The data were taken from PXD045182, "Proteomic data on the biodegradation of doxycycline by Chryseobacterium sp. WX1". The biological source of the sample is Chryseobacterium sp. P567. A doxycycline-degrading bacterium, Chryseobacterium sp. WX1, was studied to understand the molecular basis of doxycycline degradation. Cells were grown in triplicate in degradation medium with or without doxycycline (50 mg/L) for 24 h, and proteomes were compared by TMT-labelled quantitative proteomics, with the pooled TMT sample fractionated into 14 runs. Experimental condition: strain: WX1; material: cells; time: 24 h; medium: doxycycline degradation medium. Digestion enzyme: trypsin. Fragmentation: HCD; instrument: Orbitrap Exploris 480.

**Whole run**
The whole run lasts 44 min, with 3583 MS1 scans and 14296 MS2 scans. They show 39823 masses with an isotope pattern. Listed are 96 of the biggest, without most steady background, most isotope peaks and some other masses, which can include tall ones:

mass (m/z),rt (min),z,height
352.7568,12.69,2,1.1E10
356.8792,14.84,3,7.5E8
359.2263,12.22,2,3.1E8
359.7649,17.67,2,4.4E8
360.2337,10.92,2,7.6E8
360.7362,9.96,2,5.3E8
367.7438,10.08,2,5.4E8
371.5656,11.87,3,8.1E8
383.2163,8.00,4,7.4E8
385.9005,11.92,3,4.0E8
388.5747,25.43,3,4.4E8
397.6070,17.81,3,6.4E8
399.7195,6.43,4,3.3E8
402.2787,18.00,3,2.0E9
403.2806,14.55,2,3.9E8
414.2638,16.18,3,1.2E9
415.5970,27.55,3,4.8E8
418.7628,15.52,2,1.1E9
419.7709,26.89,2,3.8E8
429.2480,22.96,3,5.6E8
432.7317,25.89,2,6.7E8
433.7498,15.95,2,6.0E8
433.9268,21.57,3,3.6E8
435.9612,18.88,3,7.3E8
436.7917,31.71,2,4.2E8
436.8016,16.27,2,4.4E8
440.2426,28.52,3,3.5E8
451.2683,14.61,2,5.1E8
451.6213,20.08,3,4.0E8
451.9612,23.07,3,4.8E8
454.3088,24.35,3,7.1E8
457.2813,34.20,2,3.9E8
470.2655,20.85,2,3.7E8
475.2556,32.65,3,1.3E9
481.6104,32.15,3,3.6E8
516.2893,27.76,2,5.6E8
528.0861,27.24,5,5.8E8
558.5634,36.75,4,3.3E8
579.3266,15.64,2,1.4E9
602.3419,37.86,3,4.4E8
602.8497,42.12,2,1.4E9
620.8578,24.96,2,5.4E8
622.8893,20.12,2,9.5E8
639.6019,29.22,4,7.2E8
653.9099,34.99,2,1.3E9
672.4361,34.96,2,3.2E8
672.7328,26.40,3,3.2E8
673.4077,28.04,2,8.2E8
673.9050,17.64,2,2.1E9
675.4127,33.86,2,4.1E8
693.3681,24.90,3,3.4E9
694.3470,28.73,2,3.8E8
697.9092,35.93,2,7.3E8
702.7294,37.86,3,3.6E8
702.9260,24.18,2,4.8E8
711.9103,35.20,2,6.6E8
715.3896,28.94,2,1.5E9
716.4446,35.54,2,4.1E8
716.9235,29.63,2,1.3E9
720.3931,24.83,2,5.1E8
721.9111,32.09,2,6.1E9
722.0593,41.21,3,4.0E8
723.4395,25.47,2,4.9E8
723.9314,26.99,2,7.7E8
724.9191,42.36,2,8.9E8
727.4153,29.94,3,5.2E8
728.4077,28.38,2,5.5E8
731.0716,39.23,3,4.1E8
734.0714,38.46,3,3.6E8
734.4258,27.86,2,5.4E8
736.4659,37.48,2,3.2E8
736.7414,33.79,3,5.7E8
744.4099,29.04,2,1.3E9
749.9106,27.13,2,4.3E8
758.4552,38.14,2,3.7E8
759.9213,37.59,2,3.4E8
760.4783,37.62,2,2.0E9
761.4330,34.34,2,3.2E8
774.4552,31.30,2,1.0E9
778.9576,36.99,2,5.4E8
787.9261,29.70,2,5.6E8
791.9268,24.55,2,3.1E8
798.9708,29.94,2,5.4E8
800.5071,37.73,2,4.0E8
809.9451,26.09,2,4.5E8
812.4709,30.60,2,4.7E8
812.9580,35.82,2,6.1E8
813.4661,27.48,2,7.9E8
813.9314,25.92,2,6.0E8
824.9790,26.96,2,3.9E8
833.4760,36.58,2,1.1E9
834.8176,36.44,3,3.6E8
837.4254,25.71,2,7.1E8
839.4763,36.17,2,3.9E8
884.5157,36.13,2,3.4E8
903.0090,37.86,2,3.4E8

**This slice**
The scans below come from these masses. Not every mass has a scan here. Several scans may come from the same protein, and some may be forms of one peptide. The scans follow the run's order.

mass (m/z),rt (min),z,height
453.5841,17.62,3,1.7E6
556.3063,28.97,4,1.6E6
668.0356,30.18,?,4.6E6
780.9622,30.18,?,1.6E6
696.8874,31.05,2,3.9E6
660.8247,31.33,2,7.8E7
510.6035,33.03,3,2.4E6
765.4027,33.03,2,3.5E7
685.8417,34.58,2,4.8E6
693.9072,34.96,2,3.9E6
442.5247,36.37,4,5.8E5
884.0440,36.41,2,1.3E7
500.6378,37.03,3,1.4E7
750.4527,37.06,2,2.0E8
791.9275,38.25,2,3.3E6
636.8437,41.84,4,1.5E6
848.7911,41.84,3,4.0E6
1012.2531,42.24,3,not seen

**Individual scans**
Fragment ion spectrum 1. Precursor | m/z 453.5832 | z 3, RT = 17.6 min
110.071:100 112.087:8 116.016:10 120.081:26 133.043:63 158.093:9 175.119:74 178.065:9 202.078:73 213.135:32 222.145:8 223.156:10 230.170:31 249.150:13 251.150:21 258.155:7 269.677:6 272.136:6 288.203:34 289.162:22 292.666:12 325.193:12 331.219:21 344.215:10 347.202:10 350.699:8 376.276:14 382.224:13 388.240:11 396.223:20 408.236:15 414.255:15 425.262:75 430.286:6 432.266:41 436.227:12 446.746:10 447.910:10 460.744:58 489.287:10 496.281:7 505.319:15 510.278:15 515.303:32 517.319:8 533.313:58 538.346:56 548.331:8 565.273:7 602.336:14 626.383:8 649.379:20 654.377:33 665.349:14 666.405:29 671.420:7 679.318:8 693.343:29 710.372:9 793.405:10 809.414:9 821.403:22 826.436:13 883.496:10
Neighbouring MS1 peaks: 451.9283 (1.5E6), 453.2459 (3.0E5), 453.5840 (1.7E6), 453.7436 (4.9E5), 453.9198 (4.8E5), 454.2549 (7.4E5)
Candidate: (+229.16)-TTTC(+57.02)QLHLR [high]
Labelled peaks:
y1: 175.119
y2: 288.203
y3: 425.262
y3++: 213.135
y4: 538.346
y4++: 269.677
y5: 666.405
y6: 826.436
b1: 331.219
b2: 432.266
b3: 533.313
b4: 693.343
b5: 821.403
y1-NH3: 158.093
y3-NH3: 408.236
y5-NH3: 649.379
y5-NH3++: 325.193
y6-NH3: 809.414
b2-H2O: 414.255
b3-H2O: 515.303
a3: 505.319
a4: 665.349
a5: 793.405
precursor-NH3+++: 447.910
int(LH-CO): 223.156
int(LH): 251.150
immonium H: 110.071
immonium R-NH3: 112.087
immonium C(cam): 133.043
intact tag: 230.170

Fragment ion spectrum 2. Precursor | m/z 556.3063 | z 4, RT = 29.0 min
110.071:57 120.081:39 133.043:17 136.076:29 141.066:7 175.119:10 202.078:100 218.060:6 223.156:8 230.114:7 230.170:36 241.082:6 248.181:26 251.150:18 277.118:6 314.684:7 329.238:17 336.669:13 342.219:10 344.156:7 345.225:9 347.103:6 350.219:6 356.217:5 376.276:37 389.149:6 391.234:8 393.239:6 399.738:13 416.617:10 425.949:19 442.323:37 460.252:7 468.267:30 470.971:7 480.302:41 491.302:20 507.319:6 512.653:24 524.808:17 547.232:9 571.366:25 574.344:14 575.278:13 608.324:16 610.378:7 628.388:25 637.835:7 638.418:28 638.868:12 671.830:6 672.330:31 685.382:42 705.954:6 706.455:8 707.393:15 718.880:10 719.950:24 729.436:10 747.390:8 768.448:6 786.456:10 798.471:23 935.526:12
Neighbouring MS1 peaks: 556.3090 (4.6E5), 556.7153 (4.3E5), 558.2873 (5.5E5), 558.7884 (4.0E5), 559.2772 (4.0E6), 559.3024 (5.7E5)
Candidate: (+229.16)-VIQ(+0.98)GTGC(+57.02)EVIHLGHDK(+229.16) [high]
Labelled peaks:
y1: 376.276
y2: 491.302
y3++: 314.684
y4: 685.382
y5: 798.471
y5++: 399.738
y6: 935.526
y6++: 468.267
y7++: 524.808
y8++: 574.344
y9++: 638.868
y10++: 718.880
y11++: 747.390
b1: 329.238
b2: 442.323
b3: 571.366
b4: 628.388
b5: 729.436
b6: 786.456
b4-H2O: 610.378
b6-H2O: 768.448
int(GC(+57.02)E): 347.103
int(VIH): 350.219
int(C(+57.02)EV): 389.149
immonium H: 110.071
immonium C(cam): 133.043
intact tag: 230.170

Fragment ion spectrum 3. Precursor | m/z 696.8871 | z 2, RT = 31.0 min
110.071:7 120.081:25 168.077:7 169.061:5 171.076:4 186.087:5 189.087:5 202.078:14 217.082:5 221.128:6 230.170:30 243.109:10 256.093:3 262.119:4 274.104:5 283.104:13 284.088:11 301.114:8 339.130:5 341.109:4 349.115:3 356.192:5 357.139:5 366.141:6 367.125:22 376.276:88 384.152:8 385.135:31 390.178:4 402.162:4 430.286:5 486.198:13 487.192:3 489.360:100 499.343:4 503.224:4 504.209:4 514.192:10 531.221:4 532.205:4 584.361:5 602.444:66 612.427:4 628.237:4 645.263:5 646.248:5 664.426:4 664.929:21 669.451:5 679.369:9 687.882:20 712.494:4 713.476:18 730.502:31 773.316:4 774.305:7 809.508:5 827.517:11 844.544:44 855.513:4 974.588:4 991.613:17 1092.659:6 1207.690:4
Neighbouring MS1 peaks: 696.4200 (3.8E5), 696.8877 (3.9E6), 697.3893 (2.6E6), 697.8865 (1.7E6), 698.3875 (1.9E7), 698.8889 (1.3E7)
Candidate: QGDTFNQLLK(+229.16) [high]
Labelled peaks:
y1: 376.276
y2: 489.360
y3: 602.444
y4: 730.502
y5: 844.544
y6: 991.613
y7: 1092.659
y8: 1207.690
b2: 186.087
b3: 301.114
b4: 402.162
y4-H2O: 712.494
y4-NH3: 713.476
y5-NH3: 827.517
y6-NH3: 974.588
b2-H2O: 168.077
b2-NH3: 169.061
b3-H2O: 283.104
b3-NH3: 284.088
b4-H2O: 384.152
b4-NH3: 385.135
b5-H2O: 531.221
b5-NH3: 532.205
b6-H2O: 645.263
b6-NH3: 646.248
b7-H2O: 773.316
b7-NH3: 774.305
precursor-H2O++: 687.882
int(DT-CO): 189.087
int(DT): 217.082
int(NQ): 243.109
int(GDT-H2O): 256.093
int(FN): 262.119
int(GDT): 274.104
int(NQL): 356.192
int(FNQ): 390.178
immonium F: 120.081
intact tag: 230.170

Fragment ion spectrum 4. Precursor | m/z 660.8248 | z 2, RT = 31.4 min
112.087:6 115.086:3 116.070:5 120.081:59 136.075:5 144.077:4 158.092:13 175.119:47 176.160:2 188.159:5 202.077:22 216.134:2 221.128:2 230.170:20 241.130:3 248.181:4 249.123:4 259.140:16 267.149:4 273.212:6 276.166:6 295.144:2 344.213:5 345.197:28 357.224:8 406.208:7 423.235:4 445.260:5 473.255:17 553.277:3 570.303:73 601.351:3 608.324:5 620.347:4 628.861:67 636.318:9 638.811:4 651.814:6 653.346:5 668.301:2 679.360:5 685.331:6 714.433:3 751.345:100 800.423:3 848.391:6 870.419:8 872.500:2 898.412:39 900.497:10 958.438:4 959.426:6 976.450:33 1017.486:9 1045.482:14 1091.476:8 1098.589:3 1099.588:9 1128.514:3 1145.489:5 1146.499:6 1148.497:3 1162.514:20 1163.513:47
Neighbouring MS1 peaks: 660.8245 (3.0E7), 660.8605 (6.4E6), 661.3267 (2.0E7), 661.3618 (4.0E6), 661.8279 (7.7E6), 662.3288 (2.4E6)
Candidate: (+229.16)-DQYDFFTR [high]
Labelled peaks:
y1: 175.119
y2: 276.166
y3: 423.235
y4: 570.303
y5: 685.331
y6: 848.391
y7: 976.450
b1: 345.197
b2: 473.255
b3: 636.318
b4: 751.345
b5: 898.412
b6: 1045.482
y1-NH3: 158.092
y2-NH3: 259.140
y3-NH3: 406.208
y4-NH3: 553.277
y5-NH3: 668.301
y7-H2O: 958.438
y7-NH3: 959.426
b7-H2O: 1128.514
a2: 445.260
a3: 608.324
a5: 870.419
a6: 1017.486
precursor-H2O++: 651.814
int(FT-CO): 221.128
int(FT): 249.123
int(FF-CO): 267.149
int(FF): 295.144
immonium R-NH3: 112.087
immonium F: 120.081
immonium Y: 136.075
intact tag: 230.170

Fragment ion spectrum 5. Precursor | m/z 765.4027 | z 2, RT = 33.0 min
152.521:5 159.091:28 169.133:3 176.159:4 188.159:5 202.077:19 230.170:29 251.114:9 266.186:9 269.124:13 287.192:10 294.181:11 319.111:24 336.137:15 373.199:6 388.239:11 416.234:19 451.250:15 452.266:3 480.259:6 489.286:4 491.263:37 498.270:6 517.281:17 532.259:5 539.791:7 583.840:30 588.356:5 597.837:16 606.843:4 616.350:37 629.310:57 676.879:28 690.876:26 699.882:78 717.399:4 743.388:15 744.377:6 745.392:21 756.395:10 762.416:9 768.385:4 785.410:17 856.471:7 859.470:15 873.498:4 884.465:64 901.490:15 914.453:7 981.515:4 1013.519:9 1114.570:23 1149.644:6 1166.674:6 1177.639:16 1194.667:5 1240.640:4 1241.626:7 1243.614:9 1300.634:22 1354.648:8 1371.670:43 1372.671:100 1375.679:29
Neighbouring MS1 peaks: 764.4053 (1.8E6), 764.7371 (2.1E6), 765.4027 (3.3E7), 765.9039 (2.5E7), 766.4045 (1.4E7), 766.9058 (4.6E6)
Candidate: (+229.16)-GETVERPPVWM [high]
Labelled peaks:
y2: 336.137
y4: 532.259
y5: 629.310
y6: 785.410
y7: 914.453
y8: 1013.519
y9: 1114.570
y10: 1243.614
b1: 287.192
b2: 416.234
b3: 517.281
b4: 616.350
b5: 745.392
b6: 901.490
b6++: 451.250
b9: 1194.667
b9++: 597.837
b10++: 690.876
y6-NH3: 768.385
b6-NH3: 884.465
b7-NH3: 981.515
b7-NH3++: 491.263
b8-NH3++: 539.791
b9-NH3: 1177.639
a2: 388.239
a3: 489.286
a4: 588.356
a5: 717.399
a6: 873.498
a9: 1166.674
precursor-H2O++: 756.395
int(PPV): 294.181
int(ERPP): 480.259
immonium W: 159.091
intact tag: 230.170

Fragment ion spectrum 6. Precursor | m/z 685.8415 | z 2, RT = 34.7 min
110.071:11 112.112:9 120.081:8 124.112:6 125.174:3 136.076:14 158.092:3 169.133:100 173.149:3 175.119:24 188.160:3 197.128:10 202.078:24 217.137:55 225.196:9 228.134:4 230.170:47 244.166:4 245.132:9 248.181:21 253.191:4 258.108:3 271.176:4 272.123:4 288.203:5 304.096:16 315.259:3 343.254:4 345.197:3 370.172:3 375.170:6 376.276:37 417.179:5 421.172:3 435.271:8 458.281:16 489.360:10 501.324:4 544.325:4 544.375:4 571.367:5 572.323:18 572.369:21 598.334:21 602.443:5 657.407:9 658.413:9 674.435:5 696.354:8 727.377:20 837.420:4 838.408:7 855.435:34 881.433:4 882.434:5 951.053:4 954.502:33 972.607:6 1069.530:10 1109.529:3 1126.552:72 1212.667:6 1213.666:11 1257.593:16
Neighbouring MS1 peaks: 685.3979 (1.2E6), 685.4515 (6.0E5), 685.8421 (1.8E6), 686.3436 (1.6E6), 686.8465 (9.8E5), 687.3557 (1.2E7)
Candidate: LMGDVQEYFIR [high]
Labelled peaks:
y1: 175.119
y2: 288.203
y3: 435.271
y4: 598.334
y5: 727.377
y6: 855.435
y7: 954.502
y8: 1069.530
y9: 1126.552
y10: 1257.593
b2: 245.132
b4: 417.179
y1-NH3: 158.092
y2-NH3: 271.176
y6-H2O: 837.420
y6-NH3: 838.408
y9-NH3: 1109.529
a2: 217.137
int(VQ): 228.134
int(QE): 258.108
int(GDV): 272.123
int(MGD): 304.096
int(QEY): 421.172
immonium F: 120.081
immonium Y: 136.076

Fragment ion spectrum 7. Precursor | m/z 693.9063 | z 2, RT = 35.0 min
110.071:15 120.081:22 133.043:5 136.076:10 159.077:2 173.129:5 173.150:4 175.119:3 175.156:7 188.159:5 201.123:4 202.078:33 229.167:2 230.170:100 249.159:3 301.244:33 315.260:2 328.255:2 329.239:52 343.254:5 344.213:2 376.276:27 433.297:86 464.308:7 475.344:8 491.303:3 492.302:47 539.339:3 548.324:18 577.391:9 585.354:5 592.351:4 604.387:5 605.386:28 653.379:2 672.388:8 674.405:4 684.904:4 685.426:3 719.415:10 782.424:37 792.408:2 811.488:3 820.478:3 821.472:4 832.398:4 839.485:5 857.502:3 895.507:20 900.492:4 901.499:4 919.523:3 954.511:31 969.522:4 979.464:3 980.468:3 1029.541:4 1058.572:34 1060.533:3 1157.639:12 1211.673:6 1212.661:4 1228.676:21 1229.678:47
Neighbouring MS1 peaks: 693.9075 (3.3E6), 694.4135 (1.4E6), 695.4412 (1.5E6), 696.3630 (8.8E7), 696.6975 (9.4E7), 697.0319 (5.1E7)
Candidate: (+229.16)-VYISFN(+0.98)GK(+229.16) [high]
Labelled peaks:
y1: 376.276
y2: 433.297
y3: 548.324
y5: 782.424
y6: 895.507
y7: 1058.572
b1: 329.239
b2: 492.302
b3: 605.386
b5: 839.485
b6: 954.511
b4-H2O: 674.405
b5-H2O: 821.472
a1: 301.244
a2: 464.308
a3: 577.391
a5: 811.488
precursor-H2O++: 684.904
int(IS-CO): 173.129
int(IS): 201.123
immonium F: 120.081
immonium Y: 136.076
intact tag: 230.170

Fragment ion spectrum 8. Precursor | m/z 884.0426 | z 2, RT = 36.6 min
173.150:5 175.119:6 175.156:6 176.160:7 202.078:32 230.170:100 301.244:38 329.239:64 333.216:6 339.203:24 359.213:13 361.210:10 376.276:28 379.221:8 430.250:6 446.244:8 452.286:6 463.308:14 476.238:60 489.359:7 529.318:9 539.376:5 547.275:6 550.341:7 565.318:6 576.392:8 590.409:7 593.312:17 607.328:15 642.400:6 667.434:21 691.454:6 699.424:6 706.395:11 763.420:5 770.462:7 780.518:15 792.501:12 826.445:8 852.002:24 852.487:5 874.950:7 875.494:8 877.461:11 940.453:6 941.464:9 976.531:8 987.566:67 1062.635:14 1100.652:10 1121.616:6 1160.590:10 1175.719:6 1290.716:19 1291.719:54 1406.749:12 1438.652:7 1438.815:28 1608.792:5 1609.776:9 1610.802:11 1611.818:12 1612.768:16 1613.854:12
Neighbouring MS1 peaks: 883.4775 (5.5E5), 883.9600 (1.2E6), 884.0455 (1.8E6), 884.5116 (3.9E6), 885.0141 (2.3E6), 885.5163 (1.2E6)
Candidate: (+229.16)-VPLQIPANEISK(+229.16) [high]
Labelled peaks:
y1: 376.276
y2: 463.308
y3: 576.392
y7: 987.566
y8: 1100.652
b1: 329.239
b3: 539.376
b4: 667.434
b5: 780.518
a1: 301.244
int(PLQ): 339.203
int(PLQI): 452.286
intact tag: 230.170

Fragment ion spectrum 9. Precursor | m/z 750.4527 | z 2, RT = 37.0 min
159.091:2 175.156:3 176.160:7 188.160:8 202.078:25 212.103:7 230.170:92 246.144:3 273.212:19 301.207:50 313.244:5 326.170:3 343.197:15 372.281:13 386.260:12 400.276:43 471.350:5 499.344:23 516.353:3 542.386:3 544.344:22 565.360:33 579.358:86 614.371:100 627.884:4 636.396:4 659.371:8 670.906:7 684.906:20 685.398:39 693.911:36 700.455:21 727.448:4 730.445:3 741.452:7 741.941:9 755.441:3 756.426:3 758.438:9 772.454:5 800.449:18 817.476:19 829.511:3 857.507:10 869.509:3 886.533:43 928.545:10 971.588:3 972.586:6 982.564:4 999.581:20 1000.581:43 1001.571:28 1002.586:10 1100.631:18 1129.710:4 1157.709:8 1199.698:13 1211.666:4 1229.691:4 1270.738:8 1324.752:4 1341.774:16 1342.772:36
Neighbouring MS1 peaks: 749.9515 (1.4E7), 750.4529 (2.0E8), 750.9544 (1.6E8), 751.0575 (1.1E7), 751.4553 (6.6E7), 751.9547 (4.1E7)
Candidate: (+229.16)-AVVDWK(+229.16)PNL [high]
Labelled peaks:
y2: 246.144
y3: 343.197
y4: 700.455
y5: 886.533
y6: 1001.571
y7: 1100.631
y8: 1199.698
b1: 301.207
b2: 400.276
b3: 499.344
b4: 614.371
b5: 800.449
b6: 1157.709
b6++: 579.358
b7++: 627.884
b8++: 684.906
y3-NH3: 326.170
y5-NH3: 869.509
a1: 273.212
a2: 372.281
a3: 471.350
a5: 772.454
a6: 1129.710
precursor-H2O++: 741.452
precursor-NH3++: 741.941
int(PN): 212.103
int(WK(+229.16)-CO): 516.353
int(WK(+229.16)): 544.344
int(DWK(+229.16)): 659.371
int(WK(+229.16)PN): 755.441
int(DWK(+229.16)P): 756.426
int(VDWK(+229.16)): 758.438
immonium W: 159.091
intact tag: 230.170

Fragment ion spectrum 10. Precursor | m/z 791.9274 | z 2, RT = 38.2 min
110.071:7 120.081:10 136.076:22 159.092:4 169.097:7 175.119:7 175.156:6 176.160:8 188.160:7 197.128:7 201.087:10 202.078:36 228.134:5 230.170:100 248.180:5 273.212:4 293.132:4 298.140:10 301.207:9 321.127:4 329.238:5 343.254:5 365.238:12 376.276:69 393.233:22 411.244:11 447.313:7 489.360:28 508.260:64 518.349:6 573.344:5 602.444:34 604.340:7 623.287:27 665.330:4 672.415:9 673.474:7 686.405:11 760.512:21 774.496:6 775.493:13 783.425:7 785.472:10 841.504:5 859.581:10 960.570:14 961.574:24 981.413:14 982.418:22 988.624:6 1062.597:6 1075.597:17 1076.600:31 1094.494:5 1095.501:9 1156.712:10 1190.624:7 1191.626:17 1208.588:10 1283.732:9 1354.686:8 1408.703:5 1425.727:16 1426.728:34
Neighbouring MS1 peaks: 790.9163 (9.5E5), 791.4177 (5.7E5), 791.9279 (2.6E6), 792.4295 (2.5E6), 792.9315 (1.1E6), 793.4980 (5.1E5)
Candidate: (+229.16)-YN(+0.98)DWGDLIK(+229.16) [high]
Labelled peaks:
y1: 376.276
y2: 489.360
y3: 602.444
y5: 774.496
y6: 960.570
y7: 1075.597
y8: 1190.624
b1: 393.233
b2: 508.260
b3: 623.287
b6: 981.413
b7: 1094.494
a1: 365.238
immonium Y: 136.076
immonium W: 159.092
intact tag: 230.170

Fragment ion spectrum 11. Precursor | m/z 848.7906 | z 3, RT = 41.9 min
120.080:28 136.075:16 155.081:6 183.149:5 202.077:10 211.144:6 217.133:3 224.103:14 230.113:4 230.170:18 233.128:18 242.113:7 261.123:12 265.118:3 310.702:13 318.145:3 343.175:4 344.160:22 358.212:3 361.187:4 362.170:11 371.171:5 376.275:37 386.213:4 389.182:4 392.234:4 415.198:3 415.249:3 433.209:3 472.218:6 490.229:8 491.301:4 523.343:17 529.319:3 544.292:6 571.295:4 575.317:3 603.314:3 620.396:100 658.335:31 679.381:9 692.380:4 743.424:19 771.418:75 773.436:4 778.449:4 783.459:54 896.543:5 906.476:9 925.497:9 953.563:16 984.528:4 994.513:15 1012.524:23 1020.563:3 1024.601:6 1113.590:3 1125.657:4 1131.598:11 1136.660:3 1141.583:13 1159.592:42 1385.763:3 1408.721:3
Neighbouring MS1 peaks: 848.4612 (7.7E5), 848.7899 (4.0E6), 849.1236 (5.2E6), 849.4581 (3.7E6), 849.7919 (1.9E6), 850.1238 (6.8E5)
Candidate: (+229.16)-GQENLPGSFPYTAGIYPFK(+229.16) [high]
Labelled peaks:
y1: 376.275
y2: 523.343
y3: 620.396
y3++: 310.702
y4: 783.459
y4++: 392.234
y5: 896.543
y6: 953.563
y7: 1024.601
y8: 1125.657
y10: 1385.763
b2: 415.249
b3: 544.292
b4: 658.335
b5: 771.418
b7: 925.497
b8: 1012.524
b9: 1159.592
b8-H2O: 994.513
b9-H2O: 1141.583
a5: 743.424
a8: 984.528
a9: 1131.598
int(PG): 155.081
int(LP-CO): 183.149
int(LP): 211.144
int(PGS-H2O): 224.103
int(TAG): 230.113
int(PY-CO): 233.128
int(PGS): 242.113
int(PY): 261.123
int(YT): 265.118
int(PYT-H2O): 344.160
int(PYT): 362.170
int(PGSF): 389.182
int(PYTA): 433.209
int(PYTAG): 490.229
int(PYTAGI): 603.314
immonium F: 120.080
immonium Y: 136.075
intact tag: 230.170

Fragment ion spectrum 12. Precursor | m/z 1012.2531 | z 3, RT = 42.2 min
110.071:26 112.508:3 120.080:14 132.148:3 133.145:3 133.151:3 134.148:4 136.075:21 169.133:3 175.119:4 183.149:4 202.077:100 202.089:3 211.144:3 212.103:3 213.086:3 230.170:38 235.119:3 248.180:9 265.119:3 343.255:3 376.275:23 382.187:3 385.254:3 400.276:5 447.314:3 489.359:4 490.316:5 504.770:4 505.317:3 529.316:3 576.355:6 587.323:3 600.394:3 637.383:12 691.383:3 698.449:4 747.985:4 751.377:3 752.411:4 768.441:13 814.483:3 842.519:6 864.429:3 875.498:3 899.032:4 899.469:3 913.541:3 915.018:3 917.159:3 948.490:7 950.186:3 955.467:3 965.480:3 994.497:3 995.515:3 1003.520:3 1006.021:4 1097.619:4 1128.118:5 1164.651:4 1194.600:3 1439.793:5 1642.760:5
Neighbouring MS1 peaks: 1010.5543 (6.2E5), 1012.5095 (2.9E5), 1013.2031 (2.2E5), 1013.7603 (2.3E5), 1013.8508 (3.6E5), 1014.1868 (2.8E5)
Candidate: (+229.16)-GLIITDK(+229.16)PVVMGNLSYALDAEK(+229.16) [high]
Labelled peaks:
y1: 376.275
y2: 505.317
y3: 576.355
y4: 691.383
y6: 875.498
b2: 400.276
b6: 842.519
b7++: 600.394
b9++: 698.449
b10++: 747.985
b13++: 899.032
immonium Y: 136.075
intact tag: 230.170

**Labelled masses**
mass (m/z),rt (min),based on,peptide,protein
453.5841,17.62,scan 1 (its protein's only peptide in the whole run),(+229.16)-TTTC(+57.02)QLHLR,Succinate dehydrogenase/fumarate reductase iron-sulfur subunit (A0A411DJE8) (rests on one peptide)
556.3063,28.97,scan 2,(+229.16)-VIQ(+0.98)GTGC(+57.02)EVIHLGHDK(+229.16),icmF
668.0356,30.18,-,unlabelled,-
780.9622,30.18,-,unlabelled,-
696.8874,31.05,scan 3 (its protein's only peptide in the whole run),QGDTFNQLLK(+229.16),Metalloprotease (A0A411DRP8) (rests on one peptide)
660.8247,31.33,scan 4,(+229.16)-DQYDFFTR,a variant or close relative of hemE
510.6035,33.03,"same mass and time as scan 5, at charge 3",(+229.16)-GETVERPPVWM,hemE
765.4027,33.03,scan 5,(+229.16)-GETVERPPVWM,hemE
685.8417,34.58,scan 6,LMGDVQEYFIR,icmF
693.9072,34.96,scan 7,(+229.16)-VYISFN(+0.98)GK(+229.16),ABC transporter permease (A0A411DPI4)
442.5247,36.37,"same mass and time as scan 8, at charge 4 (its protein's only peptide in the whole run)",(+229.16)-VPLQIPANEISK(+229.16),ribA (rests on one peptide)
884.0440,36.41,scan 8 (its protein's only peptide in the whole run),(+229.16)-VPLQIPANEISK(+229.16),ribA (rests on one peptide)
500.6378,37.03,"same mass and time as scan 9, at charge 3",(+229.16)-AVVDWK(+229.16)PNL,hemE
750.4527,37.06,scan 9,(+229.16)-AVVDWK(+229.16)PNL,hemE
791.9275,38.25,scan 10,(+229.16)-YN(+0.98)DWGDLIK(+229.16),icmF
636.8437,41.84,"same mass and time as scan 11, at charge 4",(+229.16)-GQENLPGSFPYTAGIYPFK(+229.16),icmF
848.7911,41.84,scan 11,(+229.16)-GQENLPGSFPYTAGIYPFK(+229.16),icmF
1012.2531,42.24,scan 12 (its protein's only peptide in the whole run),(+229.16)-GLIITDK(+229.16)PVVMGNLSYALDAEK(+229.16),Uncharacterized protein (A0A411DU33) (rests on one peptide)

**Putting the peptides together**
- Scans 2, 6, 10 and 11: 4 peptides of Fused isobutyryl-CoA mutase (icmF, A0A411DI16, Chryseobacterium indologenes). These scans cover residues 34-49, 537-545, 548-566 and 777-787 of its 1115 residues.
- Scans 4, 5 and 9: 3 peptides of Uroporphyrinogen decarboxylase (hemE, A0AAD0Z1J4, Chryseobacterium indologenes) or of its close relatives.